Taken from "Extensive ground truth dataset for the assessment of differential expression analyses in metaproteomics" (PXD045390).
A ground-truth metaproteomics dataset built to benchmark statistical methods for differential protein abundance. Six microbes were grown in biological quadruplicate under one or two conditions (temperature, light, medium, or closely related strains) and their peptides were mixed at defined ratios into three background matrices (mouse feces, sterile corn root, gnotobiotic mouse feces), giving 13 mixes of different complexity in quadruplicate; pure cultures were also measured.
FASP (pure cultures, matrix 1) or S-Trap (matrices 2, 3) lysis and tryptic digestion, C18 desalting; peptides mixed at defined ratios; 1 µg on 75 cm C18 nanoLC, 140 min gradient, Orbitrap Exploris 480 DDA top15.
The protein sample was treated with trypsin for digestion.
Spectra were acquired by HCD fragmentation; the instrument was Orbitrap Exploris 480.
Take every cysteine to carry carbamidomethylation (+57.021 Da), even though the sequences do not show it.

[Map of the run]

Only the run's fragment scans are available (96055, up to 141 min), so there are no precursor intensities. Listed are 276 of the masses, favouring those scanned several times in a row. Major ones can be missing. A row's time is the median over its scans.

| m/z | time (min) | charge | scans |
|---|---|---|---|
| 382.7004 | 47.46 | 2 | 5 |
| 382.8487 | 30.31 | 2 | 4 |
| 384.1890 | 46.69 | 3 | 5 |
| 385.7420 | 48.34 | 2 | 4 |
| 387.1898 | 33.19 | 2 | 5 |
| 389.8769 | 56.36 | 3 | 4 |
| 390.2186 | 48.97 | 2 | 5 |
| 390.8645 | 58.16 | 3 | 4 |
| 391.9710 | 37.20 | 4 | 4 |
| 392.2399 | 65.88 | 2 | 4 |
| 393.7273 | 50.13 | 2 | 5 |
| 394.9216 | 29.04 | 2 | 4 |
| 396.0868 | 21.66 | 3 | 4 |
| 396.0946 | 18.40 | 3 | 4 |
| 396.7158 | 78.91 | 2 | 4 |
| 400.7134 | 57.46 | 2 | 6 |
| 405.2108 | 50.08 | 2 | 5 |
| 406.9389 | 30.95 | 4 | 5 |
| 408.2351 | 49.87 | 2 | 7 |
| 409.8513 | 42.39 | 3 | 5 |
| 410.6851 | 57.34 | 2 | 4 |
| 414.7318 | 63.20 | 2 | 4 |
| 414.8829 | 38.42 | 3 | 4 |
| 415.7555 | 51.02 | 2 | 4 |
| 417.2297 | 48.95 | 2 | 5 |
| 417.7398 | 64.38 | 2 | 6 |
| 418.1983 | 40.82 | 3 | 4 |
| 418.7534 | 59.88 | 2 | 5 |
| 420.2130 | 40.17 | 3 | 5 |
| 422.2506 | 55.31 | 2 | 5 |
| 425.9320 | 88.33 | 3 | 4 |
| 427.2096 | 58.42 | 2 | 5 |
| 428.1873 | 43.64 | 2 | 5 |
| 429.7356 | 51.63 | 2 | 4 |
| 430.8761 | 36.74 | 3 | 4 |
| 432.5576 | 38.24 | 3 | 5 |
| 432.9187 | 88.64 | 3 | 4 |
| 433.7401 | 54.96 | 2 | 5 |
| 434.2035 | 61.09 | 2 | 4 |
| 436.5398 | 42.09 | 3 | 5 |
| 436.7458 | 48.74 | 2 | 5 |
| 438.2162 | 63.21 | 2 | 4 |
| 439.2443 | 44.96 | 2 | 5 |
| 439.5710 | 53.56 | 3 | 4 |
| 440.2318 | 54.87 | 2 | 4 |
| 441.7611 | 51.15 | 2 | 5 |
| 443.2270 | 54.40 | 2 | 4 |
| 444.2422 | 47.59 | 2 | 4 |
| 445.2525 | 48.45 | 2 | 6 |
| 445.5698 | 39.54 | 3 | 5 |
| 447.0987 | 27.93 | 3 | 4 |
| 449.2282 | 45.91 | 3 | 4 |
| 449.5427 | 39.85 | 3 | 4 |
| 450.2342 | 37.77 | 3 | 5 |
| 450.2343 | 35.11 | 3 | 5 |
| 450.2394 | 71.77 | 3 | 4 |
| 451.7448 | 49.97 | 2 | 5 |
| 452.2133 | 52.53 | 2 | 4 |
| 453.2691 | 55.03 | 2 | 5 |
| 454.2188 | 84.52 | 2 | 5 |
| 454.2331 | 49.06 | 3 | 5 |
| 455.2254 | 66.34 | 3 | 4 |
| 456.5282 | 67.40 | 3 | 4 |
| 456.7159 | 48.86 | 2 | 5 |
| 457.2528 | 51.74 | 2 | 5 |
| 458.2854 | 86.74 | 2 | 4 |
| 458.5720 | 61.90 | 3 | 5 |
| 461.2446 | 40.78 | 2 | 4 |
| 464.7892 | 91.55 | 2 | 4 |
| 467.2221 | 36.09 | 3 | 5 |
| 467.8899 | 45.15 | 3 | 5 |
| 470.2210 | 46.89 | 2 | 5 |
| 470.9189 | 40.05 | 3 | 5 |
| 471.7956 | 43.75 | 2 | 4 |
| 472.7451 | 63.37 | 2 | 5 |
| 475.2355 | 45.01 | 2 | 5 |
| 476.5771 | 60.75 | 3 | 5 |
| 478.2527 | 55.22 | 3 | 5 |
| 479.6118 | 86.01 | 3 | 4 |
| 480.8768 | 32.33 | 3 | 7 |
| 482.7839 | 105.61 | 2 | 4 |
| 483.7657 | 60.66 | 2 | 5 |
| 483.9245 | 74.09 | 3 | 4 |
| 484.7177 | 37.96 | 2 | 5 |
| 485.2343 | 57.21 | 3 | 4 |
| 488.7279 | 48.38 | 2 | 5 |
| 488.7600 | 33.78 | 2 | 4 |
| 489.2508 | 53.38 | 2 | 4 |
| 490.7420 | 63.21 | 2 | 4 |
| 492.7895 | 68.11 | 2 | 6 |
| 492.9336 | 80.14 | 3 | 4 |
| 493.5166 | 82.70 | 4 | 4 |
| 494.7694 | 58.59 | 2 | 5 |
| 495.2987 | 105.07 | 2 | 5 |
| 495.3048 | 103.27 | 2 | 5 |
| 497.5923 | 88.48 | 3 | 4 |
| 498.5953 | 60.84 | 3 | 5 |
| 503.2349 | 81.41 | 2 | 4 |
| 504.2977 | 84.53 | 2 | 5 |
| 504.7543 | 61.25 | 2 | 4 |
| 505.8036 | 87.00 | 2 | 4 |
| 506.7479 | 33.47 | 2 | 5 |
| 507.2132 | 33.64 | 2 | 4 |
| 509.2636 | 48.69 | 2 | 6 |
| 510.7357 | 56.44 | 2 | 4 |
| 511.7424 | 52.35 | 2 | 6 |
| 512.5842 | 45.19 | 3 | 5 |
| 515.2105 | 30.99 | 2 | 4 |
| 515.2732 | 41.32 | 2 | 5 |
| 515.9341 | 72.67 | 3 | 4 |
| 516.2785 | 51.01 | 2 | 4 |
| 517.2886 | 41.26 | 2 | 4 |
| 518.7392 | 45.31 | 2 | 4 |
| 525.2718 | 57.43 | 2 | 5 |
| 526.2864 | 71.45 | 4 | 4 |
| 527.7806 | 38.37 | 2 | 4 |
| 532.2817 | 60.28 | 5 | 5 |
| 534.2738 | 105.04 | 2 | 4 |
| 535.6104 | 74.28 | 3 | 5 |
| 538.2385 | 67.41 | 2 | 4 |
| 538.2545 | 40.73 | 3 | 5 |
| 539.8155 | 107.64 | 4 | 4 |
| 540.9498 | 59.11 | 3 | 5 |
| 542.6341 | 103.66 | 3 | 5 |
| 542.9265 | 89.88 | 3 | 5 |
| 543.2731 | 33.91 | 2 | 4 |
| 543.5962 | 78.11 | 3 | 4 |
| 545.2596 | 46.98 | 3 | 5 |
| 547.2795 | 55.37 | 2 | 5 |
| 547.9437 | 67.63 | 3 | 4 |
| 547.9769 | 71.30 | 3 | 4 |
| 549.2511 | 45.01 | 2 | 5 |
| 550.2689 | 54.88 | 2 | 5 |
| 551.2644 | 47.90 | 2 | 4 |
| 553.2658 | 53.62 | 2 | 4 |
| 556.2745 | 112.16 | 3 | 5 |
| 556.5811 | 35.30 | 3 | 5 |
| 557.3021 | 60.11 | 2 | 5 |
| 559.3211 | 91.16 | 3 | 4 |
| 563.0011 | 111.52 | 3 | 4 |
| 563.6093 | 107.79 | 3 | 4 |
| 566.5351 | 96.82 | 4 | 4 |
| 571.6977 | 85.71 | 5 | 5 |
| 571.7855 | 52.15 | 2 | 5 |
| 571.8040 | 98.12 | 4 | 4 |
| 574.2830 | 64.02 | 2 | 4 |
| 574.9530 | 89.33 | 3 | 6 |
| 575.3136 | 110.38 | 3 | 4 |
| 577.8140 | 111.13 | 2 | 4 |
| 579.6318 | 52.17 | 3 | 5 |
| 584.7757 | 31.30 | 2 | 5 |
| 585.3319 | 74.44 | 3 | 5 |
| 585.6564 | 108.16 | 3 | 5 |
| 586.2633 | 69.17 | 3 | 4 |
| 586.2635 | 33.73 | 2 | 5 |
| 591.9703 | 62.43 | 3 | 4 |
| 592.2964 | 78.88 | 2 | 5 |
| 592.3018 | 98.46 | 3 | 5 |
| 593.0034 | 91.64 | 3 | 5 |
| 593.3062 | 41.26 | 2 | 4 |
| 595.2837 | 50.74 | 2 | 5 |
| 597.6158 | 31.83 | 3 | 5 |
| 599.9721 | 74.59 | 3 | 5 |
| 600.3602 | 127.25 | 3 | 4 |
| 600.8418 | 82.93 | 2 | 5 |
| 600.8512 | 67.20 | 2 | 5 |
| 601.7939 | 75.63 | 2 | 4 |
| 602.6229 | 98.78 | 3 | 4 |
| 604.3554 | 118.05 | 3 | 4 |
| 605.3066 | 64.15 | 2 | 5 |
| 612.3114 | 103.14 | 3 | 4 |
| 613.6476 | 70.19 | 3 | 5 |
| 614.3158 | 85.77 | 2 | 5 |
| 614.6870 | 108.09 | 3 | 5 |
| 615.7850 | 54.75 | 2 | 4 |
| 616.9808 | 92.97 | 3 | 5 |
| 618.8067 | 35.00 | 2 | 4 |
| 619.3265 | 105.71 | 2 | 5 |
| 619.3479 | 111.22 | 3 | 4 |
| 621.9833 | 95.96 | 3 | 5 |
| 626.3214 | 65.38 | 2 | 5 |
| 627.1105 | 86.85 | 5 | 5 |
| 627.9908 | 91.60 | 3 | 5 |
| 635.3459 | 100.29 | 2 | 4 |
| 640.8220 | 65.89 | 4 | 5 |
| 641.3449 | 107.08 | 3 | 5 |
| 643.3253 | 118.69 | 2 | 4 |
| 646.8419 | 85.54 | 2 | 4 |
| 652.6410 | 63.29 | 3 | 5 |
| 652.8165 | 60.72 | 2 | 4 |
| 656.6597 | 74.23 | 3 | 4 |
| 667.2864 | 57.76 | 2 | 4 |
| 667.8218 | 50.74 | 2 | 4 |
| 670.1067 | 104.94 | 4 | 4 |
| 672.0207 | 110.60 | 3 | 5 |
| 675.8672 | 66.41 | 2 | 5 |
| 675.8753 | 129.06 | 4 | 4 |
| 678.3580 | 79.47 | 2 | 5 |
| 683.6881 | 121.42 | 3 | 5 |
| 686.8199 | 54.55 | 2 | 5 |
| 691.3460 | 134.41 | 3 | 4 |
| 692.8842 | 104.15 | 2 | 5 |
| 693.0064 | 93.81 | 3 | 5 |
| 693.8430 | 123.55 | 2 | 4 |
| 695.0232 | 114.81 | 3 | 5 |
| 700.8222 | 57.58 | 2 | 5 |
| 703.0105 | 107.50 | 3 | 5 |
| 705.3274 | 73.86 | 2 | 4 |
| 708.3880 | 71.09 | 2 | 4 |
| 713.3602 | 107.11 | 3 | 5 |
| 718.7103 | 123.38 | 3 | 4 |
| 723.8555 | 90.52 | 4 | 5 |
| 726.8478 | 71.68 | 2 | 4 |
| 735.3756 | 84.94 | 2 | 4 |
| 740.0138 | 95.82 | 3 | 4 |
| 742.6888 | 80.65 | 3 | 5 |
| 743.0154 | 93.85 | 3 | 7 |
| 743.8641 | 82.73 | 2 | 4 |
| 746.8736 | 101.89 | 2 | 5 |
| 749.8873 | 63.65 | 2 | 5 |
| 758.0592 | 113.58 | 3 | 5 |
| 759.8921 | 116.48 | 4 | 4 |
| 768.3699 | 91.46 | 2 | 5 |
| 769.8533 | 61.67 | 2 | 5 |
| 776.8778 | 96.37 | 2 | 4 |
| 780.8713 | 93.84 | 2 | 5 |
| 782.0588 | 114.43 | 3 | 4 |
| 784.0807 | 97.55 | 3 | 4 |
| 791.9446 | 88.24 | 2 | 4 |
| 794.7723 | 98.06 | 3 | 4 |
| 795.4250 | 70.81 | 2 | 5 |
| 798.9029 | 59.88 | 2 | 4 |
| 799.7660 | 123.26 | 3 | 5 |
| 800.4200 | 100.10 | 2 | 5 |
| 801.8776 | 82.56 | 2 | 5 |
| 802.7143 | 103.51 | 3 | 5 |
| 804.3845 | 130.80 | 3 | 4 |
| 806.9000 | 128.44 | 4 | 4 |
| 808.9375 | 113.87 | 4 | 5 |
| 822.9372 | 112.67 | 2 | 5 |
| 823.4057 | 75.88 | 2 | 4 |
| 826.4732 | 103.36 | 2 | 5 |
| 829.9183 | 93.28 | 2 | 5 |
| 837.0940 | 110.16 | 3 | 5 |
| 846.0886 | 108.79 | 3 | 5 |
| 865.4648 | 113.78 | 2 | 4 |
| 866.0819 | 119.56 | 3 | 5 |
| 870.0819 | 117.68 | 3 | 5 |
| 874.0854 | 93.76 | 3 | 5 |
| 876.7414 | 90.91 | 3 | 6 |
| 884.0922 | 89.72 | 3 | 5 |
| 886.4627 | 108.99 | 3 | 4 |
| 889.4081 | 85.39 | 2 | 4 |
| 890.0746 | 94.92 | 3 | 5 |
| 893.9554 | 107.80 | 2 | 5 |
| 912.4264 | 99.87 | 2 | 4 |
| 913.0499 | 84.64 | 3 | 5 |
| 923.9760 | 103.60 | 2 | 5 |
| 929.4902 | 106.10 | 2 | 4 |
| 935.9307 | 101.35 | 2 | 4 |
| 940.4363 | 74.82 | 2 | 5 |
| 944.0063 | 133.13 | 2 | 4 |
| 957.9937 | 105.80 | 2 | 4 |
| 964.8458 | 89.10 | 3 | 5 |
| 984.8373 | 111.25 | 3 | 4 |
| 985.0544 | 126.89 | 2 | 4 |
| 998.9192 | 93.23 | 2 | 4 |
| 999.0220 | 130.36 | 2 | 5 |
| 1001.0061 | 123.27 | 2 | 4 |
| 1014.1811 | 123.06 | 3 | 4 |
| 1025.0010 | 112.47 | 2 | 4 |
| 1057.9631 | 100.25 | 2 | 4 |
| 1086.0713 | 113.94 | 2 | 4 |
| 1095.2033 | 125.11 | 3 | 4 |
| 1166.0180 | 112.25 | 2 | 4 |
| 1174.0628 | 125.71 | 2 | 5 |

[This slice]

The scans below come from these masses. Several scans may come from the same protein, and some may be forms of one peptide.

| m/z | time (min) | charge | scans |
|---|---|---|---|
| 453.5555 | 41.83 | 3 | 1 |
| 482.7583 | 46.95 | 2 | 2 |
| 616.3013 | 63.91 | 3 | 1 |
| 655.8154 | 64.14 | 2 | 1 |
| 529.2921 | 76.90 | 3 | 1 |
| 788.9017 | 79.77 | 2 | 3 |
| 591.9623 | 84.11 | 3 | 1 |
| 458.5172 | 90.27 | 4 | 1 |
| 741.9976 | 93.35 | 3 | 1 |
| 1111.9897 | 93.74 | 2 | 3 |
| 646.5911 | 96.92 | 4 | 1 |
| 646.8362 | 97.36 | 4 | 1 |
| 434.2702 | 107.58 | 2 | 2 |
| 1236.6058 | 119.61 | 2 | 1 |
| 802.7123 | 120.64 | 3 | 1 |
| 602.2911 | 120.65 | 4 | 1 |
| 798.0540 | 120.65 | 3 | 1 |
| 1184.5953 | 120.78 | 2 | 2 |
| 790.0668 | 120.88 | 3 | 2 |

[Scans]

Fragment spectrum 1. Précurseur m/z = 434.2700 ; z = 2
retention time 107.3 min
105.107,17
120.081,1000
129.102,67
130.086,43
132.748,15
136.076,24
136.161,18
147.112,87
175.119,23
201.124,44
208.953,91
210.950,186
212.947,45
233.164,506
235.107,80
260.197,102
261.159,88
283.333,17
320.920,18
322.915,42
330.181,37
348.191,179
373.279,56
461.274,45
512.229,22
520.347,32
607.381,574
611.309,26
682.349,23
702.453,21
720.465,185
Call: FLSFLLK, probability 98%
Source protein: Substrate-binding component of ABC transporter (pRL120556, Q1M3Q9, Rhizobium johnstonii)
Peak assignments: 147.11 -> y1, 260.20 -> y2, 373.28 -> y3, 520.35 -> y4, 607.38 -> y5, 720.47 -> y6, 261.16 -> b2, 348.19 -> b3, 129.10 -> y1-H2O, 130.09 -> y1-NH3, 702.45 -> y6-H2O, 330.18 -> b3-H2O, 233.16 -> a2, 201.12 -> int. LS, 235.11 -> int. SF, 461.27 -> int. LSFL, 120.08 -> imm(F)

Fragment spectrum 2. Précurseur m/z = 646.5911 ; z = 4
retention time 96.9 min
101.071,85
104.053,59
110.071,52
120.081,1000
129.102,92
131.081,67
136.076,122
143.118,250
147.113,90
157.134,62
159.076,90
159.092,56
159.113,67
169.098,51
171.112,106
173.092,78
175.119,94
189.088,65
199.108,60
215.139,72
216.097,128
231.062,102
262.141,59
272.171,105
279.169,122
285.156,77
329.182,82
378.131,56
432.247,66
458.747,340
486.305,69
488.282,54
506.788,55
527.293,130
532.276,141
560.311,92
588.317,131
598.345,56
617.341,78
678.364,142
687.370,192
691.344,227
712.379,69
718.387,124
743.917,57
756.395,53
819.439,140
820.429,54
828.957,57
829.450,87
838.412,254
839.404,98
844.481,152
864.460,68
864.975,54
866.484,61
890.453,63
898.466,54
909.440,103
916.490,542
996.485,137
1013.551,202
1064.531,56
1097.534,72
Call: TAIARPPHPAYPTITSAFMQAVDK, probability 99%
Source protein: Substrate-binding component of ABC transporter (pRL120556, Q1M3Q9, Rhizobium johnstonii)
Peak assignments: 147.11 -> y1, 262.14 -> y2, 432.25 -> y4, 560.31 -> y5, 691.34 -> y6, 838.41 -> y7, 909.44 -> y8, 996.49 -> y9, 1097.53 -> y10, 173.09 -> b2, 844.48 -> b8, 506.79 -> b10^2+, 588.32 -> b11^2+, 687.37 -> b13^2+, 743.92 -> b14^2+, 129.10 -> y1-H2O, 678.36 -> b13-H2O^2+, 828.96 -> b16-H2O^2+, 829.45 -> b16-NH3^2+, 864.46 -> b17-H2O^2+, 131.08 -> int. SA-CO, 143.12 -> int. AV-CO, 159.08 -> int. SA, 169.10 -> int. PA, 171.11 -> int. AV, 189.09 -> int. TS, 199.11 -> int. PT, 215.14 -> int. TI, 101.07 -> imm(Q), 104.05 -> imm(M), 110.07 -> imm(H), 120.08 -> imm(F), 136.08 -> imm(Y)
Likely also present: DDFPTTMTLPR, charge 2, m/z 647.31; its peaks: 175.12 -> y1, 231.06 -> b2, 272.17 -> y2, 378.13 -> b3, 486.31 -> y4, 617.34 -> y5, 718.39 -> y6, 819.44 -> y7, 916.49 -> y8

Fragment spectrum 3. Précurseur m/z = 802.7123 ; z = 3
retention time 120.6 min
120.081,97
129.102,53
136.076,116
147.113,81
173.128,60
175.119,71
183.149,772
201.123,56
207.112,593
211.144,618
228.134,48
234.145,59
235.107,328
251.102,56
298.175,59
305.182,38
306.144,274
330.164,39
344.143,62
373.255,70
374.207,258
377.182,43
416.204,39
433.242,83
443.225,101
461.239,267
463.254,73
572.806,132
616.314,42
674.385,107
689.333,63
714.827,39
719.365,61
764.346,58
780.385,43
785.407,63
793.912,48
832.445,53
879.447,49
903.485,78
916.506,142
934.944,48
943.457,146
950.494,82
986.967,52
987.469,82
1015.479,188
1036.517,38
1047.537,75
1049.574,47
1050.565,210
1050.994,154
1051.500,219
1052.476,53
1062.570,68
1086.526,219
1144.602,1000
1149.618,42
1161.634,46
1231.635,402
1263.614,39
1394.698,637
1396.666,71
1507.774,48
Call: SFAAGSPLYAEGGPLAVAFEQASK + a calcium ion in place of two protons (+37.947 Da) (site open), probability 90%
Source protein: Substrate-binding component of ABC transporter (pRL120556, Q1M3Q9, Rhizobium johnstonii)
Peak assignments: 147.11 -> y1, 234.15 -> y2, 305.18 -> y3, 433.24 -> y4, 780.39 -> y7, 879.45 -> y8, 950.49 -> y9, 943.46 -> y18^2+, 986.97 -> y19^2+, 1015.48 -> y20^2+, 1050.99 -> y21^2+, 1086.53 -> y22^2+, 235.11 -> b2, 306.14 -> b3, 377.18 -> b4, 129.10 -> y1-H2O, 934.94 -> y18-NH3^2+, 207.11 -> a2, 298.18 -> int. SPL, 374.21 -> int. PLY, 461.24 -> int. SPLY, 120.08 -> imm(F), 136.08 -> imm(Y), 987.47 -> y19^2+ M+1, 1051.50 -> y21^2+ M+1

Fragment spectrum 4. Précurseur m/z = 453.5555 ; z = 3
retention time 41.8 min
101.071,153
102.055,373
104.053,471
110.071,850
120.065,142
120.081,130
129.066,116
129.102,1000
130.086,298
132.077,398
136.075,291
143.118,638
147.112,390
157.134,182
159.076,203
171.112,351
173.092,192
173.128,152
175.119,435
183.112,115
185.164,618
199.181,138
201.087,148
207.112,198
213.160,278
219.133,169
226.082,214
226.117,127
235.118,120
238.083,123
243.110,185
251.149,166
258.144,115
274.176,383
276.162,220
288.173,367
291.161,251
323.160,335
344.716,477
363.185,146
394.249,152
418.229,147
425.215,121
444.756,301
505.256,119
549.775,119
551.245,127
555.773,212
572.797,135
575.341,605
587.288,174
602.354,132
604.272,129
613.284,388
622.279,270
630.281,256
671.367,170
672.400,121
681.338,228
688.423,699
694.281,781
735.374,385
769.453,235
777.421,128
Call: no confident match

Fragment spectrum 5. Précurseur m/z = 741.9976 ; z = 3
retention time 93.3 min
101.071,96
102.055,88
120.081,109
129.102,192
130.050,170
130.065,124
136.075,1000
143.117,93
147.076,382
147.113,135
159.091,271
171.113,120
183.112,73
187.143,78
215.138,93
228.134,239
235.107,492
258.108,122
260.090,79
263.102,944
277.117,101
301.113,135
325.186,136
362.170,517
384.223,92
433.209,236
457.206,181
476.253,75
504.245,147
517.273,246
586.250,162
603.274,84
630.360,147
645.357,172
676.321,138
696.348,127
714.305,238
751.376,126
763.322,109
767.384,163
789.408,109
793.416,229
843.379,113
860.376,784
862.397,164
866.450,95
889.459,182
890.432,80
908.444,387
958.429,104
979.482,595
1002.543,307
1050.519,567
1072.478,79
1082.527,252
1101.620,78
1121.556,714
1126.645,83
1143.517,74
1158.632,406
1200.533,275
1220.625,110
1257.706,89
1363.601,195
Call: KIDEDIEDNAGYPPFDEQQ via the M+1 peak, probability 90%
Source protein: Substrate-binding component of ABC transporter (pRL120556, Q1M3Q9, Rhizobium johnstonii)
Peak assignments: 147.08 -> y1, 763.32 -> y6, 860.38 -> y7, 958.43 -> b8, 1072.48 -> b9, 1143.52 -> b10, 1200.53 -> b11, 1363.60 -> b12, 130.05 -> y1-NH3, 258.11 -> y2-NH3, 696.35 -> b6-H2O, 301.11 -> int. DNA, 457.21 -> int. PPFD, 586.25 -> int. PPFDE, 714.31 -> int. PPFDEQ, 101.07 -> imm(Q), 102.06 -> imm(E), 120.08 -> imm(F), 136.08 -> imm(Y)

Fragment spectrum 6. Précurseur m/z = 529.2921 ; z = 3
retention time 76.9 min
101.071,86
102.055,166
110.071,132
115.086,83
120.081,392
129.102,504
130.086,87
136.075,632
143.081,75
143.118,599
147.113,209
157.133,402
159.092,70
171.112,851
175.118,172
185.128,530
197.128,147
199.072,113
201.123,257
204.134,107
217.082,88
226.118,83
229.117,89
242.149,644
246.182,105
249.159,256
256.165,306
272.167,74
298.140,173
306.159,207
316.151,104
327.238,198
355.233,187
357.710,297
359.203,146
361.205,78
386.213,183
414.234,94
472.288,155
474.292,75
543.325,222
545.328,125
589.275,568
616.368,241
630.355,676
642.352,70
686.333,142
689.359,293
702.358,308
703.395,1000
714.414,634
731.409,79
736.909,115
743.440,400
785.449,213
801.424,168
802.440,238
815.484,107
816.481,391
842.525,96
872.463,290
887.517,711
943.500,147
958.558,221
Call: ATLKAASAAAAAANDLR, probability 35%
Source protein: CID domain-containing protein (CHLRE_06g265602v5, A0A2K3DMZ5, Chlamydomonas reinhardtii), if the peptide is right
Peak assignments: 175.12 -> y1, 801.42 -> y8, 872.46 -> y9, 943.50 -> y10, 714.41 -> b8, 357.71 -> b8^2+, 785.45 -> b9
Likely also present: VAALSAAIDVK, charge 2, m/z 529.32; its peaks: 147.11 -> y1, 171.11 -> b2, 242.15 -> b3, 246.18 -> y2, 355.23 -> b4, 361.21 -> y3, 474.29 -> y4, 545.33 -> y5, 616.37 -> y6, 703.40 -> y7, 816.48 -> y8, 887.52 -> y9, 958.56 -> y10

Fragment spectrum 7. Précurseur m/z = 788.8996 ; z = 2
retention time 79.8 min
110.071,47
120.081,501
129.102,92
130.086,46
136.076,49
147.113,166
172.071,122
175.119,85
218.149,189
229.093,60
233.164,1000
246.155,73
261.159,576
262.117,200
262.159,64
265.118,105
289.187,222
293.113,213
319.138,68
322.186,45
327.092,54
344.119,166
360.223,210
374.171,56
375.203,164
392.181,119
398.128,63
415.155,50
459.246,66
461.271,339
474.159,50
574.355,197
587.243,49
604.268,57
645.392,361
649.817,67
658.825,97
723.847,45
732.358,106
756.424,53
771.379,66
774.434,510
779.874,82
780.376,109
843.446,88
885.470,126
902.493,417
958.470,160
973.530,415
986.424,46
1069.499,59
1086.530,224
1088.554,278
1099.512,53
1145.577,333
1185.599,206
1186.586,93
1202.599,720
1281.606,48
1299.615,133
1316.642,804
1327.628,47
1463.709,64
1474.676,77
Call: IFNGGDAQEALTAAAK, probability 99%
Source protein: Substrate-binding component of ABC transporter (pRL120556, Q1M3Q9, Rhizobium johnstonii)
Peak assignments: 147.11 -> y1, 218.15 -> y2, 289.19 -> y3, 360.22 -> y4, 461.27 -> y5, 574.36 -> y6, 645.39 -> y7, 774.43 -> y8, 902.49 -> y9, 973.53 -> y10, 1088.55 -> y11, 1145.58 -> y12, 1202.60 -> y13, 1316.64 -> y14, 658.83 -> y14^2+, 1463.71 -> y15, 732.36 -> y15^2+, 261.16 -> b2, 375.20 -> b3, 604.27 -> b6, 129.10 -> y1-H2O, 130.09 -> y1-NH3, 756.42 -> y8-H2O, 885.47 -> y9-NH3, 1299.62 -> y14-NH3, 649.82 -> y14-H2O^2+, 723.85 -> y15-NH3^2+, 587.24 -> b6-NH3, 986.42 -> b10-NH3, 1099.51 -> b11-NH3, 233.16 -> a2, 172.07 -> int. NG, 229.09 -> int. NGG, 262.12 -> int. FN, 319.14 -> int. FNG, 344.12 -> int. NGGD, 120.08 -> imm(F)

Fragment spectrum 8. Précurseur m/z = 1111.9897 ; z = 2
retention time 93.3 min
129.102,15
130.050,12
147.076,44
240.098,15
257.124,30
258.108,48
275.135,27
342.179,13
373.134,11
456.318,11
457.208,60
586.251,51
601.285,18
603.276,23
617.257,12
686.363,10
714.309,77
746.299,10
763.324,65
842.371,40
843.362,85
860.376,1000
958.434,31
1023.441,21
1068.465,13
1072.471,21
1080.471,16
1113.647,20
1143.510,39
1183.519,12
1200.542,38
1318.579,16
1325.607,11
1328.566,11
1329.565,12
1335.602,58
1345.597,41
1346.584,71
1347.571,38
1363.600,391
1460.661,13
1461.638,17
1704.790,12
Call: KIDEDIEDNAGYPPFDEQQ, probability 99%
Source protein: Substrate-binding component of ABC transporter (pRL120556, Q1M3Q9, Rhizobium johnstonii)
Peak assignments: 147.08 -> y1, 275.14 -> y2, 763.32 -> y6, 860.38 -> y7, 1023.44 -> y8, 1080.47 -> y9, 601.29 -> b5, 958.43 -> b8, 1072.47 -> b9, 1143.51 -> b10, 1200.54 -> b11, 1363.60 -> b12, 1460.66 -> b13, 1704.79 -> b15, 130.05 -> y1-NH3, 257.12 -> y2-H2O, 258.11 -> y2-NH3, 746.30 -> y6-NH3, 842.37 -> y7-H2O, 843.36 -> y7-NH3, 1183.52 -> b11-NH3, 1345.60 -> b12-H2O, 1346.58 -> b12-NH3, 1335.60 -> a12, 342.18 -> int. PPF, 373.13 -> int. DEQ, 457.21 -> int. PPFD, 586.25 -> int. PPFDE, 617.26 -> int. PFDEQ, 714.31 -> int. PPFDEQ

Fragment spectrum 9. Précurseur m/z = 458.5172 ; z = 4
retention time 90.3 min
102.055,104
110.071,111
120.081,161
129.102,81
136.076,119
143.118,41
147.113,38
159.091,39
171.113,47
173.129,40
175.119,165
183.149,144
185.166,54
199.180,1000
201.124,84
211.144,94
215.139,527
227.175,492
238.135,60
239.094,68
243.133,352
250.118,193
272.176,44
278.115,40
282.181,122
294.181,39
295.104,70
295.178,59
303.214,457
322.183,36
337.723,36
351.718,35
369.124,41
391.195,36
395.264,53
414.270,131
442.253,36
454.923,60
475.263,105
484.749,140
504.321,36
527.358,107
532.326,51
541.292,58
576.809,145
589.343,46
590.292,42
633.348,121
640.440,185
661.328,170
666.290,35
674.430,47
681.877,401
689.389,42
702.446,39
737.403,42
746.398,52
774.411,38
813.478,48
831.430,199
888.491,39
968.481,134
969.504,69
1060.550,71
Call: LLLEPLAIHGIADGDKR, probability 99%
Source protein: Glutathione import ATP-binding protein GsiA (RL4647, Q1MAA9, Rhizobium johnstonii)
Peak assignments: 175.12 -> y1, 303.21 -> y2, 475.26 -> y4, 238.14 -> y4^2+, 159.09 -> y4^3+, 590.29 -> y5, 661.33 -> y6, 774.41 -> y7, 831.43 -> y8, 968.48 -> y9, 484.75 -> y9^2+, 541.29 -> y10^2+, 576.81 -> y11^2+, 633.35 -> y12^2+, 681.88 -> y13^2+, 454.92 -> y13^3+, 746.40 -> y14^2+, 227.18 -> b2, 199.18 -> a2, 143.12 -> int. GI-CO, 171.11 -> int. GI, 183.15 -> int. PL-CO, 211.14 -> int. PL, 215.14 -> int. LE-CO, 243.13 -> int. LE, 282.18 -> int. PLA, 395.26 -> int. PLAI, 532.33 -> int. PLAIH, 589.34 -> int. PLAIHG, 102.06 -> imm(E), 110.07 -> imm(H)

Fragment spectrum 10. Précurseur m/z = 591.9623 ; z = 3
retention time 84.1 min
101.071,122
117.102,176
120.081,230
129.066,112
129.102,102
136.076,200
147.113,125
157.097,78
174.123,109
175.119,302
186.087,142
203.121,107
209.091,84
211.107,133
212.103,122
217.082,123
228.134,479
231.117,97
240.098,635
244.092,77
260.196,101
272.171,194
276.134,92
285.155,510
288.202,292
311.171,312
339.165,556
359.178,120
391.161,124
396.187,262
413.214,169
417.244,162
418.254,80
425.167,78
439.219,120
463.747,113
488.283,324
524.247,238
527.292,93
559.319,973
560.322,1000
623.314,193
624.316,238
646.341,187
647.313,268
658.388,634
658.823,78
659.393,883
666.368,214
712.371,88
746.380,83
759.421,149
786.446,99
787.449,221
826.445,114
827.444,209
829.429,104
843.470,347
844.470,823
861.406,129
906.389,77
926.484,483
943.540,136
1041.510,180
Call: VQMVFQDPYGSLHPR, probability 99%
Source protein: Glutathione import ATP-binding protein GsiA (RL4647, Q1MAA9, Rhizobium johnstonii)
Peak assignments: 175.12 -> y1, 272.17 -> y2, 666.37 -> y6, 829.43 -> y7, 926.48 -> y8, 463.75 -> y8^2+, 1041.51 -> y9, 658.82 -> y11^2+, 228.13 -> b2, 359.18 -> b3, 211.11 -> b2-NH3, 101.07 -> imm(Q), 120.08 -> imm(F), 136.08 -> imm(Y)

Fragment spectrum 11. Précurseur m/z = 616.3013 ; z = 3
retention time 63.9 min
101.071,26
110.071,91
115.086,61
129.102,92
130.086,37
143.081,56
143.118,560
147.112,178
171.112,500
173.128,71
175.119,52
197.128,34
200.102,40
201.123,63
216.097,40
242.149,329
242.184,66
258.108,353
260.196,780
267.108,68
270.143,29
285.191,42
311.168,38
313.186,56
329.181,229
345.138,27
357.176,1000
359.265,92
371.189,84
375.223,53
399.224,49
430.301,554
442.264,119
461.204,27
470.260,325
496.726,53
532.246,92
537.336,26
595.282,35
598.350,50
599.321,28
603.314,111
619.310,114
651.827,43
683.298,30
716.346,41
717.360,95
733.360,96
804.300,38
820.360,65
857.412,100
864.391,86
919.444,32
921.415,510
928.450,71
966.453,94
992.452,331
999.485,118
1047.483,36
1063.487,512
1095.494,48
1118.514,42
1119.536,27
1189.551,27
Call: LSSQELAAGAVHEDYTR, probability 90%
Source protein: Glutathione import ATP-binding protein GsiA (RL4647, Q1MAA9, Rhizobium johnstonii)
Peak assignments: 175.12 -> y1, 683.30 -> y5, 820.36 -> y6, 919.44 -> y7, 1047.48 -> y9, 1118.51 -> y10, 1189.55 -> y11, 595.28 -> y11^2+, 651.83 -> y12^2+, 716.35 -> y13^2+, 201.12 -> b2, 270.14 -> b3-H2O, 173.13 -> a2, 101.07 -> imm(Q), 110.07 -> imm(H)

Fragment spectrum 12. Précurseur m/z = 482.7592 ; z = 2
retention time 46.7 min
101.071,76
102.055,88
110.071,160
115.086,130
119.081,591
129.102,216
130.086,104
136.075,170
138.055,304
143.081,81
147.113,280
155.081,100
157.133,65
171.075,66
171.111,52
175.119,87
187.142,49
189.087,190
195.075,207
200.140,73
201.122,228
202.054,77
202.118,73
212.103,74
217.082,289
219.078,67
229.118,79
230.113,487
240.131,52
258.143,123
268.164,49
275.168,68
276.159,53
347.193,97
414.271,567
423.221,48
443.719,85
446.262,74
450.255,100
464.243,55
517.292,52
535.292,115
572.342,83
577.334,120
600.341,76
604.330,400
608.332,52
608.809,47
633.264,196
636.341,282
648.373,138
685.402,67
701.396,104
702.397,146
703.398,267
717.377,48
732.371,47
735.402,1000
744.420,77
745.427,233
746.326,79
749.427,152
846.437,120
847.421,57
Call: TQSAYPGLK, probability 95%
Source protein: Substrate-binding component of ABC transporter (pRL120556, Q1M3Q9, Rhizobium johnstonii)
Peak assignments: 147.11 -> y1, 414.27 -> y4, 577.33 -> y5, 648.37 -> y6, 735.40 -> y7, 230.11 -> b2, 129.10 -> y1-H2O, 130.09 -> y1-NH3, 846.44 -> y8-NH3, 212.10 -> b2-H2O, 202.12 -> a2, 268.16 -> int. PGL, 101.07 -> imm(Q), 136.08 -> imm(Y)
Likely also present: M[Oxidation]NKNELVSAVAEK, charge 3, m/z 483.59; its peaks: 347.19 -> y3, 446.26 -> y4, 604.33 -> y6, 633.26 -> b5, 703.40 -> y7

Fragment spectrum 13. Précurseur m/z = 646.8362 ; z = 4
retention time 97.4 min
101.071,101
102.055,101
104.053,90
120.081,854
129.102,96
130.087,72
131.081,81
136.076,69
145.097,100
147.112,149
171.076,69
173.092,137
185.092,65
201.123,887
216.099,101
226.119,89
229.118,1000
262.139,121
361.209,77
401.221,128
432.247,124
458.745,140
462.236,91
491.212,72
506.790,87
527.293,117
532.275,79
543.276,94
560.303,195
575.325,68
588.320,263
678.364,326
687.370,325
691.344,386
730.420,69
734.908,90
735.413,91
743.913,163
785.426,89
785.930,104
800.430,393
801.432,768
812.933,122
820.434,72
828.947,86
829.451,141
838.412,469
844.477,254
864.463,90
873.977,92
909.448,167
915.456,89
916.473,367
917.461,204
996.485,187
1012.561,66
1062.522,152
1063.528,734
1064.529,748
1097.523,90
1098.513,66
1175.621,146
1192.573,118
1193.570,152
Call: TAIARPPHPAYPTITSAFMQAVDK via the M+1 peak, probability 99%
Source protein: Substrate-binding component of ABC transporter (pRL120556, Q1M3Q9, Rhizobium johnstonii)
Peak assignments: 147.11 -> y1, 262.14 -> y2, 361.21 -> y3, 432.25 -> y4, 560.30 -> y5, 691.34 -> y6, 838.41 -> y7, 909.45 -> y8, 996.49 -> y9, 1097.52 -> y10, 173.09 -> b2, 844.48 -> b8, 1012.56 -> b10, 506.79 -> b10^2+, 1175.62 -> b11, 588.32 -> b11^2+, 687.37 -> b13^2+, 743.91 -> b14^2+, 129.10 -> y1-H2O, 130.09 -> y1-NH3, 543.28 -> y5-NH3, 678.36 -> b13-H2O^2+, 734.91 -> b14-H2O^2+, 785.43 -> b15-H2O^2+, 785.93 -> b15-NH3^2+, 828.95 -> b16-H2O^2+, 864.46 -> b17-H2O^2+, 145.10 -> a2, 101.07 -> imm(Q), 104.05 -> imm(M), 120.08 -> imm(F), 136.08 -> imm(Y), 735.41 -> b14-H2O^2+ M+1, 829.45 -> b16-H2O^2+ M+1

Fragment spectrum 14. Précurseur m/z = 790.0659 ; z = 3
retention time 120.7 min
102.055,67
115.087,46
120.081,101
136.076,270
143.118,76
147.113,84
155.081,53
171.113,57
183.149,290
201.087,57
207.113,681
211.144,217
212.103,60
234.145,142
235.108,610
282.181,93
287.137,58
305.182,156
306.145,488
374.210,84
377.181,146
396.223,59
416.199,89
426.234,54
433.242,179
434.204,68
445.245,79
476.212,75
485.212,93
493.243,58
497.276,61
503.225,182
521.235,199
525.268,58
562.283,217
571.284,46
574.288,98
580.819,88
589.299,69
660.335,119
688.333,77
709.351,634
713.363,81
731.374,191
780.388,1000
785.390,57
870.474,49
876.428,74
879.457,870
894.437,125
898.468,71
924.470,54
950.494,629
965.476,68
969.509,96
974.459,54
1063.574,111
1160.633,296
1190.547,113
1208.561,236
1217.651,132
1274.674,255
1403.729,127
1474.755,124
Against scan 3, the neutral mass is about 37.94 Da lighter. Recurring here: scan 3's b4, y1, y2, y3, y4, y7, y8 and y9.
Call: SFAAGSPLYAEGGPLAVAFEQASK, probability 99%
Source protein: Substrate-binding component of ABC transporter (pRL120556, Q1M3Q9, Rhizobium johnstonii)
Peak assignments: 147.11 -> y1, 234.15 -> y2, 305.18 -> y3, 433.24 -> y4, 562.28 -> y5, 709.35 -> y6, 780.39 -> y7, 879.46 -> y8, 950.49 -> y9, 1063.57 -> y10, 1160.63 -> y11, 580.82 -> y11^2+, 1217.65 -> y12, 1274.67 -> y13, 1474.76 -> y15, 235.11 -> b2, 306.15 -> b3, 377.18 -> b4, 434.20 -> b5, 521.24 -> b6, 731.37 -> b8, 894.44 -> b9, 965.48 -> b10, 1208.56 -> b13, 503.23 -> b6-H2O, 713.36 -> b8-H2O, 876.43 -> b9-H2O, 1190.55 -> b13-H2O, 207.11 -> a2, 493.24 -> a6, 143.12 -> int. AV-CO, 155.08 -> int. GP, 171.11 -> int. AV, 183.15 -> int. PL-CO, 201.09 -> int. AE, 211.14 -> int. PL, 212.10 -> int. GGP, 282.18 -> int. PLA, 287.14 -> int. QAS, 374.21 -> int. PLY, 445.25 -> int. PLYA, 476.21 -> int. AFEQ, 574.29 -> int. PLYAE, 102.06 -> imm(E), 120.08 -> imm(F), 136.08 -> imm(Y)

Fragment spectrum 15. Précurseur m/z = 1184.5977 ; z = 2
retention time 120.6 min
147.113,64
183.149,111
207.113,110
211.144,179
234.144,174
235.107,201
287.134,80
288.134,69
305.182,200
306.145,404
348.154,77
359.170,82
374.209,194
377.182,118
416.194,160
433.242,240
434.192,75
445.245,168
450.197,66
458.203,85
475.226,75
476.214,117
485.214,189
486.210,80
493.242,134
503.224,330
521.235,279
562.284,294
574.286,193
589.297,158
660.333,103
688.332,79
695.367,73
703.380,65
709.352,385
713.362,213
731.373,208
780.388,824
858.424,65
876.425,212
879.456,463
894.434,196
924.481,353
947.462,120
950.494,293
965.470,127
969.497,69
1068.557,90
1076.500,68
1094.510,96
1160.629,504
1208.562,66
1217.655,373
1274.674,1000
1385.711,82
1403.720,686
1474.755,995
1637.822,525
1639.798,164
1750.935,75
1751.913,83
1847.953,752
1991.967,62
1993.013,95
Same neutral mass as scan 14, at another charge and at about the same time. Recurring here: that scan's y6, y7, y8, y9, y11, y12, y13 and y15.
Call: SFAAGSPLYAEGGPLAVAFEQASK, probability 99%
Source protein: Substrate-binding component of ABC transporter (pRL120556, Q1M3Q9, Rhizobium johnstonii)
Peak assignments: 147.11 -> y1, 234.14 -> y2, 305.18 -> y3, 433.24 -> y4, 562.28 -> y5, 709.35 -> y6, 780.39 -> y7, 879.46 -> y8, 950.49 -> y9, 1160.63 -> y11, 1217.66 -> y12, 1274.67 -> y13, 1403.72 -> y14, 1474.76 -> y15, 1637.82 -> y16, 1847.95 -> y18, 924.48 -> y18^2+, 235.11 -> b2, 306.15 -> b3, 377.18 -> b4, 521.24 -> b6, 731.37 -> b8, 894.43 -> b9, 965.47 -> b10, 1094.51 -> b11, 1208.56 -> b13, 1385.71 -> y14-H2O, 288.13 -> b3-H2O, 359.17 -> b4-H2O, 416.19 -> b5-H2O, 503.22 -> b6-H2O, 713.36 -> b8-H2O, 876.43 -> b9-H2O, 947.46 -> b10-H2O, 1076.50 -> b11-H2O, 207.11 -> a2, 493.24 -> a6, 703.38 -> a8, 183.15 -> int. PL-CO, 211.14 -> int. PL, 287.13 -> int. QAS, 348.15 -> int. AFE, 374.21 -> int. PLY, 445.25 -> int. PLYA, 476.21 -> int. AFEQ, 574.29 -> int. PLYAE

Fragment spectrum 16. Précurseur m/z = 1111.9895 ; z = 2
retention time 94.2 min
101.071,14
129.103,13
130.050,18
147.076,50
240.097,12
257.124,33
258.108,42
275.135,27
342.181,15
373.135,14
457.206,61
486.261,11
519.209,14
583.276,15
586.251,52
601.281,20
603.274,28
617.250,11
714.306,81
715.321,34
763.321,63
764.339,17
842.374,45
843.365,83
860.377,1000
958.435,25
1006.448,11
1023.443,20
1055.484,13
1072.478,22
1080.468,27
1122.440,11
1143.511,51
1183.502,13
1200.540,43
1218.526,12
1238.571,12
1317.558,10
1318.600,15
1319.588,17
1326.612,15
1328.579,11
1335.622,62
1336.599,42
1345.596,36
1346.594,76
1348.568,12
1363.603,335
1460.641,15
The same precursor as scan 8. Recurring here: scan 8's b12, b13, y1, y2, y6, y7, y8 and y9.
Call: KIDEDIEDNAGYPPFDEQQ, probability 99%
Source protein: Substrate-binding component of ABC transporter (pRL120556, Q1M3Q9, Rhizobium johnstonii)
Peak assignments: 147.08 -> y1, 275.14 -> y2, 519.21 -> y4, 763.32 -> y6, 860.38 -> y7, 1023.44 -> y8, 1080.47 -> y9, 486.26 -> b4, 601.28 -> b5, 958.44 -> b8, 1072.48 -> b9, 1143.51 -> b10, 1200.54 -> b11, 1363.60 -> b12, 1460.64 -> b13, 130.05 -> y1-NH3, 257.12 -> y2-H2O, 258.11 -> y2-NH3, 842.37 -> y7-H2O, 583.28 -> b5-H2O, 1183.50 -> b11-NH3, 1345.60 -> b12-H2O, 342.18 -> int. PPF, 373.14 -> int. DEQ, 457.21 -> int. PPFD, 586.25 -> int. PPFDE, 714.31 -> int. PPFDEQ, 101.07 -> imm(Q)

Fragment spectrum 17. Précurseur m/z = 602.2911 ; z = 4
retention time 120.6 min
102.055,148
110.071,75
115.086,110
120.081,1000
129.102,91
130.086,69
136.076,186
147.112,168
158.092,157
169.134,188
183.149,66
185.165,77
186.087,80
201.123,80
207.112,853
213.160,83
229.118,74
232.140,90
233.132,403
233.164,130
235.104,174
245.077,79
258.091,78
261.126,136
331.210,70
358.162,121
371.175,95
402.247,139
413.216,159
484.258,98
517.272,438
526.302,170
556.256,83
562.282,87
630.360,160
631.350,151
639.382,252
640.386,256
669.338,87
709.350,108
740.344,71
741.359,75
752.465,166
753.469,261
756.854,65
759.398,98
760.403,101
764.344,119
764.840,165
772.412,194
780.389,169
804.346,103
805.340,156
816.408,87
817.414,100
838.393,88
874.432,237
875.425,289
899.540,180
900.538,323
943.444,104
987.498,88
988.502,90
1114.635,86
Call: SFAAGSPLYAEGGPLAVAFEQASK with a potassium ion in place of a proton (+37.956 Da); the site is not settled, probability 40%
Source protein: Substrate-binding component of ABC transporter (pRL120556, Q1M3Q9, Rhizobium johnstonii), if the peptide is right
Peak assignments: 147.11 -> y1, 562.28 -> y5, 709.35 -> y6, 780.39 -> y7, 756.85 -> y15^2+, 838.39 -> y16^2+, 943.44 -> y18^2+, 235.10 -> b2, 129.10 -> y1-H2O, 130.09 -> y1-NH3, 207.11 -> a2, 102.06 -> imm(E), 120.08 -> imm(F), 136.08 -> imm(Y)

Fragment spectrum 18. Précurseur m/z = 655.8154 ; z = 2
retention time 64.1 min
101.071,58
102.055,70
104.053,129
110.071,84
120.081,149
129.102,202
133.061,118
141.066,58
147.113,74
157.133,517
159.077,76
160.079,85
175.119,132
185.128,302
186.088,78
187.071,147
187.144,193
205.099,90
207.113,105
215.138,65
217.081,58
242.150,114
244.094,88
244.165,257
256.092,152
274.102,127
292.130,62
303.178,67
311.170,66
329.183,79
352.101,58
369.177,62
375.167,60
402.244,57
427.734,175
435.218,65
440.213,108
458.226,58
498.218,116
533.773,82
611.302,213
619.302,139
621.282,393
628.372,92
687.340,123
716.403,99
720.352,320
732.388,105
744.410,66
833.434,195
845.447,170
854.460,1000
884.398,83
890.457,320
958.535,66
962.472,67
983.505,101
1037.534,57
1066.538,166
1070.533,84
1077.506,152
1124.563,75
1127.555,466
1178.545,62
Call: GESFGLVGESGSGK, probability 99%
Source protein: Glutathione import ATP-binding protein GsiA (RL4647, Q1MAA9, Rhizobium johnstonii)
Peak assignments: 147.11 -> y1, 435.22 -> y5, 621.28 -> y7, 720.35 -> y8, 833.43 -> y9, 890.46 -> y10, 1037.53 -> y11, 1124.56 -> y12, 187.07 -> b2, 274.10 -> b3, 129.10 -> y1-H2O, 256.09 -> b3-H2O, 159.08 -> a2, 292.13 -> int. SFG, 102.06 -> imm(E), 120.08 -> imm(F)
Likely also present: ALGSEPEAAEIPK, charge 2, m/z 656.35; its peaks: 185.13 -> b2, 242.15 -> b3, 244.17 -> y2, 329.18 -> b4, 458.23 -> b5, 854.46 -> y8, 983.51 -> y9, 1070.53 -> y10, 1127.56 -> y11

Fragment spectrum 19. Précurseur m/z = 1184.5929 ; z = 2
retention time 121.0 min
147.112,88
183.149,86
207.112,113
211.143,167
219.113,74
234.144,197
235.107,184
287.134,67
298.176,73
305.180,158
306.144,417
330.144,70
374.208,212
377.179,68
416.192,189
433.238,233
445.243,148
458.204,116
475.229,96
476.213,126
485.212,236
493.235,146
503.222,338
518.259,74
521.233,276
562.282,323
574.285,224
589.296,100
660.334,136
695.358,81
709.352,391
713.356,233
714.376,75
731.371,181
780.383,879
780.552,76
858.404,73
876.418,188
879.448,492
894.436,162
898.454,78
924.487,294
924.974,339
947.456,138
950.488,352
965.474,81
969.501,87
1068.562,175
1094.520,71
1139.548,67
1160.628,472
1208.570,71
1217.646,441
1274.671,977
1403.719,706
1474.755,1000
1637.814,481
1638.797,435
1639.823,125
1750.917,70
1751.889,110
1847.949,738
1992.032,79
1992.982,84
Same neutral mass as scan 14, at another charge and at about the same time. Shared peaks include scan 14's y6, y7, y8, y9, y11, y12, y13 and y15.
Call: SFAAGSPLYAEGGPLAVAFEQASK, probability 99%
Source protein: Substrate-binding component of ABC transporter (pRL120556, Q1M3Q9, Rhizobium johnstonii)
Peak assignments: 147.11 -> y1, 234.14 -> y2, 305.18 -> y3, 433.24 -> y4, 562.28 -> y5, 709.35 -> y6, 780.38 -> y7, 879.45 -> y8, 950.49 -> y9, 1160.63 -> y11, 1217.65 -> y12, 1274.67 -> y13, 1403.72 -> y14, 1474.76 -> y15, 1637.81 -> y16, 1750.92 -> y17, 1847.95 -> y18, 924.49 -> y18^2+, 1992.03 -> y20, 235.11 -> b2, 306.14 -> b3, 377.18 -> b4, 521.23 -> b6, 731.37 -> b8, 894.44 -> b9, 965.47 -> b10, 1094.52 -> b11, 1208.57 -> b13, 416.19 -> b5-H2O, 503.22 -> b6-H2O, 713.36 -> b8-H2O, 876.42 -> b9-H2O, 947.46 -> b10-H2O, 207.11 -> a2, 183.15 -> int. PL-CO, 211.14 -> int. PL, 219.11 -> int. FA, 287.13 -> int. QAS, 298.18 -> int. SPL, 374.21 -> int. PLY, 445.24 -> int. PLYA, 476.21 -> int. AFEQ, 574.29 -> int. PLYAE

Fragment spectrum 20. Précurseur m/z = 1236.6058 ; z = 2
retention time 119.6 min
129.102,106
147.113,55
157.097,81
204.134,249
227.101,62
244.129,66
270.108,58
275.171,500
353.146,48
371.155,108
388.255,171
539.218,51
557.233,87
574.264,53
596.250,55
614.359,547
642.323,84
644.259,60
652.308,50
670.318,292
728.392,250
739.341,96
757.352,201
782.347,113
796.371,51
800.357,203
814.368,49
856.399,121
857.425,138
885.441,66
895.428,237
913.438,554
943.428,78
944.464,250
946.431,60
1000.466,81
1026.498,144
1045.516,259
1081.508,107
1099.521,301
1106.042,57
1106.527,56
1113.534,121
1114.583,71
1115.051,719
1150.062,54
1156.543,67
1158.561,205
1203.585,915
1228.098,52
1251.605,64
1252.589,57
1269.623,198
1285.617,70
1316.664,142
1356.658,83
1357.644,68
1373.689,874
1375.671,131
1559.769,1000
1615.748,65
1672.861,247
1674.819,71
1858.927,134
Call: GVSPN[Deamidated]GTWIWGISATSENPEIAGK, probability 95%
Source protein: Substrate-binding component of ABC transporter (pRL120556, Q1M3Q9, Rhizobium johnstonii)
Peak assignments: 147.11 -> y1, 204.13 -> y2, 275.17 -> y3, 388.26 -> y4, 728.39 -> y7, 944.46 -> y9, 1045.52 -> y10, 1203.59 -> y12, 1316.66 -> y13, 1373.69 -> y14, 1559.77 -> y15, 1672.86 -> y16, 1858.93 -> y17, 1115.05 -> y21^2+, 1158.56 -> y22^2+, 157.10 -> b2, 244.13 -> b3, 800.36 -> b8, 913.44 -> b9, 1099.52 -> b10, 1156.54 -> b11, 1269.62 -> b12, 1356.66 -> b13, 1106.04 -> y21-H2O^2+, 1106.53 -> y21-NH3^2+, 782.35 -> b8-H2O, 895.43 -> b9-H2O, 1081.51 -> b10-H2O, 1251.61 -> b12-H2O, 1252.59 -> b12-NH3, 129.10 -> a2, 885.44 -> a9, 1228.10 -> prec-NH3^2+, 227.10 -> int. PE, 270.11 -> int. PN[Deamidated]G, 371.16 -> int. PN[Deamidated]GT, 557.23 -> int. PN[Deamidated]GTW, 670.32 -> int. PN[Deamidated]GTWI

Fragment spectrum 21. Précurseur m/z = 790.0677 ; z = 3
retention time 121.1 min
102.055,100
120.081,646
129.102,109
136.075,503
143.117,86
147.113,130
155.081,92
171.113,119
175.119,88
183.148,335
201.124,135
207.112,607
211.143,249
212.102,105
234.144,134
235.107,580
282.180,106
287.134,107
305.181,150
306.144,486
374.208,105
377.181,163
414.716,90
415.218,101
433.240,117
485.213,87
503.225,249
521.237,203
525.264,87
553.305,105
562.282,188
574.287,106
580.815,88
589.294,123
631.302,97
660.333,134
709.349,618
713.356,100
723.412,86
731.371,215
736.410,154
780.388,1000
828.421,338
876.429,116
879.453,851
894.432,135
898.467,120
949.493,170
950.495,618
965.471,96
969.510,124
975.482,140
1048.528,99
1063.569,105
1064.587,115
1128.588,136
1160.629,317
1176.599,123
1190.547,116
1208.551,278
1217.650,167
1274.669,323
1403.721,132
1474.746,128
Same neutral mass as scan 15, in a different charge state. Recurring here: scan 15's y7, y8, y9, y11, y12, y13, y14 and y15.
Call: SFAAGSPLYAEGGPLAVAFEQASK, probability 99%
Source protein: Substrate-binding component of ABC transporter (pRL120556, Q1M3Q9, Rhizobium johnstonii)
Peak assignments: 147.11 -> y1, 234.14 -> y2, 305.18 -> y3, 433.24 -> y4, 562.28 -> y5, 709.35 -> y6, 780.39 -> y7, 879.45 -> y8, 950.50 -> y9, 1063.57 -> y10, 1160.63 -> y11, 580.82 -> y11^2+, 1217.65 -> y12, 1274.67 -> y13, 1403.72 -> y14, 1474.75 -> y15, 235.11 -> b2, 306.14 -> b3, 377.18 -> b4, 521.24 -> b6, 731.37 -> b8, 894.43 -> b9, 965.47 -> b10, 1208.55 -> b13, 129.10 -> y1-H2O, 503.23 -> b6-H2O, 713.36 -> b8-H2O, 876.43 -> b9-H2O, 1190.55 -> b13-H2O, 207.11 -> a2, 143.12 -> int. AV-CO, 155.08 -> int. GP, 171.11 -> int. AV, 183.15 -> int. PL-CO, 211.14 -> int. PL, 212.10 -> int. GGP, 282.18 -> int. PLA, 287.13 -> int. QAS, 374.21 -> int. PLY, 574.29 -> int. PLYAE, 102.06 -> imm(E), 120.08 -> imm(F), 136.08 -> imm(Y)

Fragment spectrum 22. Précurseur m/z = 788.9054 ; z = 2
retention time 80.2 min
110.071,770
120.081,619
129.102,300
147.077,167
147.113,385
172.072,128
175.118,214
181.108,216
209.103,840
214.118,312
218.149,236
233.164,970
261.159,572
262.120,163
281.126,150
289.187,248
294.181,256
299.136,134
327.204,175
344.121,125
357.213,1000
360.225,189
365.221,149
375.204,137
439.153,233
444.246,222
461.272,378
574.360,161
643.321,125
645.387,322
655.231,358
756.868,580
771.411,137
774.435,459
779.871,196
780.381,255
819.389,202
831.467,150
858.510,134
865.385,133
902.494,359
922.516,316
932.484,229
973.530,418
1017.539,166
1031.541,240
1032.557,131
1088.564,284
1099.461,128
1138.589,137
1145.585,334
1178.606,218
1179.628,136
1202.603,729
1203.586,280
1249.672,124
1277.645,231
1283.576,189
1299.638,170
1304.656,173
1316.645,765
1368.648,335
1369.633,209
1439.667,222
Same precursor as scan 7 and at about the same time. Shared peaks include that scan's y7, y8, y9, y10, y11, y12, y13 and y14.
Call: IFNGGDAQEALTAAAK, probability 99%
Source protein: Substrate-binding component of ABC transporter (pRL120556, Q1M3Q9, Rhizobium johnstonii)
Peak assignments: 147.11 -> y1, 218.15 -> y2, 289.19 -> y3, 360.23 -> y4, 461.27 -> y5, 574.36 -> y6, 645.39 -> y7, 774.44 -> y8, 902.49 -> y9, 973.53 -> y10, 1088.56 -> y11, 1145.59 -> y12, 1202.60 -> y13, 1316.65 -> y14, 261.16 -> b2, 375.20 -> b3, 129.10 -> y1-H2O, 444.25 -> y5-NH3, 233.16 -> a2, 780.38 -> prec-NH3^2+, 172.07 -> int. NG, 214.12 -> int. AAA, 262.12 -> int. FN, 344.12 -> int. NGGD, 357.21 -> int. ALTA, 120.08 -> imm(F)
Likely also present: HADDSEPLSM[Oxidation]LAFK, charge 2, m/z 788.87; its peaks: 209.10 -> b2, 294.18 -> y2, 365.22 -> y3, 655.23 -> b6, 1138.59 -> y10, 1439.67 -> y13

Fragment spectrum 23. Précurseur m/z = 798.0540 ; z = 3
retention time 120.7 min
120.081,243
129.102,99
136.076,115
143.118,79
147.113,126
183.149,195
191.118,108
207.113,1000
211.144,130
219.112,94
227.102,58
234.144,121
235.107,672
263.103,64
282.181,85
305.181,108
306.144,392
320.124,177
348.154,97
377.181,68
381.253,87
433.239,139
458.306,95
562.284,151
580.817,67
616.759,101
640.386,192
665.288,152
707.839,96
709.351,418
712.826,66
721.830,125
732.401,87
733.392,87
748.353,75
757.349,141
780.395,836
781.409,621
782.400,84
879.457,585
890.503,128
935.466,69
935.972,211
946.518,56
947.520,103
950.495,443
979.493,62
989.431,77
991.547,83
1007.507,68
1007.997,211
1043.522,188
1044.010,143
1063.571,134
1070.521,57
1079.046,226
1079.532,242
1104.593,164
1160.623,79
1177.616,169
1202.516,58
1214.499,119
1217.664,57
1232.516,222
Against scan 21, this peptide measures about 23.96 Da heavier. Recurring here: that scan's y5, y6, y7, y8, y9, y10, y11 and y11^2+. Moved by the same mass: that scan's b13 to 1232.52.
Call: SFAAGSPLYAEGGPLAVAFEQASK plus an aluminium ion in place of three protons (+23.958 Da), site not determined, probability 90%
Source protein: Substrate-binding component of ABC transporter (pRL120556, Q1M3Q9, Rhizobium johnstonii)
Peak assignments: 147.11 -> y1, 234.14 -> y2, 305.18 -> y3, 433.24 -> y4, 562.28 -> y5, 709.35 -> y6, 780.40 -> y7, 879.46 -> y8, 950.50 -> y9, 1063.57 -> y10, 1160.62 -> y11, 580.82 -> y11^2+, 1044.01 -> y21^2+, 1079.53 -> y22^2+, 235.11 -> b2, 306.14 -> b3, 377.18 -> b4, 1232.52 -> b13, 129.10 -> y1-H2O, 1070.52 -> y22-H2O^2+, 1214.50 -> b13-H2O, 207.11 -> a2, 183.15 -> int. PL-CO, 191.12 -> int. FA-CO, 211.14 -> int. PL, 219.11 -> int. FA, 282.18 -> int. PLA, 348.15 -> int. AFE, 120.08 -> imm(F), 136.08 -> imm(Y)

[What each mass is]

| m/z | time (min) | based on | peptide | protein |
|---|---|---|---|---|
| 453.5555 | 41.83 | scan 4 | unknown | - |
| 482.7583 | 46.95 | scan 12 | TQSAYPGLK | Substrate-binding component of ABC transporter (Q1M3Q9) |
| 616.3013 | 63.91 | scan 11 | LSSQELAAGAVHEDYTR | Glutathione import ATP-binding protein GsiA (Q1MAA9) |
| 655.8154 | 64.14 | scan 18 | GESFGLVGESGSGK | Glutathione import ATP-binding protein GsiA (Q1MAA9) |
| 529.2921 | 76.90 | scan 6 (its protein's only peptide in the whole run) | ATLKAASAAAAAANDLR (only a guess) | CID domain-containing protein (A0A2K3DMZ5), if the peptide is right (rests on one peptide) |
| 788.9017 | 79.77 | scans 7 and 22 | IFNGGDAQEALTAAAK | Substrate-binding component of ABC transporter (Q1M3Q9) |
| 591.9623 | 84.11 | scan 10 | VQMVFQDPYGSLHPR | Glutathione import ATP-binding protein GsiA (Q1MAA9) |
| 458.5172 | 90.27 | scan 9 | LLLEPLAIHGIADGDKR | Glutathione import ATP-binding protein GsiA (Q1MAA9) |
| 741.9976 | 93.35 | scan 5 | KIDEDIEDNAGYPPFDEQQ via the M+1 peak | Substrate-binding component of ABC transporter (Q1M3Q9) |
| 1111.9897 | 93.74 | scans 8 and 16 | KIDEDIEDNAGYPPFDEQQ | Substrate-binding component of ABC transporter (Q1M3Q9) |
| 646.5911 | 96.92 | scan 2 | TAIARPPHPAYPTITSAFMQAVDK | Substrate-binding component of ABC transporter (Q1M3Q9) |
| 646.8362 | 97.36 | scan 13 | TAIARPPHPAYPTITSAFMQAVDK via the M+1 peak | Substrate-binding component of ABC transporter (Q1M3Q9) |
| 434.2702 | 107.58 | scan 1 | FLSFLLK | Substrate-binding component of ABC transporter (Q1M3Q9) |
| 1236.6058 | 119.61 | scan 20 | GVSPN[Deamidated]GTWIWGISATSENPEIAGK | Substrate-binding component of ABC transporter (Q1M3Q9) |
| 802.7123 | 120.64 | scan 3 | SFAAGSPLYAEGGPLAVAFEQASK with a calcium ion in place of two protons (+37.947 Da); the site is not settled | Substrate-binding component of ABC transporter (Q1M3Q9) |
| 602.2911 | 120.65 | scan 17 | SFAAGSPLYAEGGPLAVAFEQASK with a potassium ion in place of a proton (+37.956 Da) (unlocalised) (only a guess) | Substrate-binding component of ABC transporter (Q1M3Q9), if the peptide is right |
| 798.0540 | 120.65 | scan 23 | SFAAGSPLYAEGGPLAVAFEQASK + an aluminium ion in place of three protons (+23.958 Da) (site open) | Substrate-binding component of ABC transporter (Q1M3Q9) |
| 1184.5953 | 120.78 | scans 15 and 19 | SFAAGSPLYAEGGPLAVAFEQASK | Substrate-binding component of ABC transporter (Q1M3Q9) |
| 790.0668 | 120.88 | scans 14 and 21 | SFAAGSPLYAEGGPLAVAFEQASK | Substrate-binding component of ABC transporter (Q1M3Q9) |

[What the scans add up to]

- Scans 1, 2, 3, 5, 7, 8, 12, 13, 14, 15, 16, 19, 20, 21, 22 and 23: 7 peptides of Substrate-binding component of ABC transporter (pRL120556, Q1M3Q9, Rhizobium johnstonii). These scans cover residues 299-329 and 339-430 of its 430 residues. Scan 17 may belong here too.
- Scans 9, 10, 11 and 18: 4 peptides of Glutathione import ATP-binding protein GsiA (RL4647, Q1MAA9, Rhizobium johnstonii). These scans cover residues 30-43, 81-95, 101-117 and 221-237 of its 249 residues.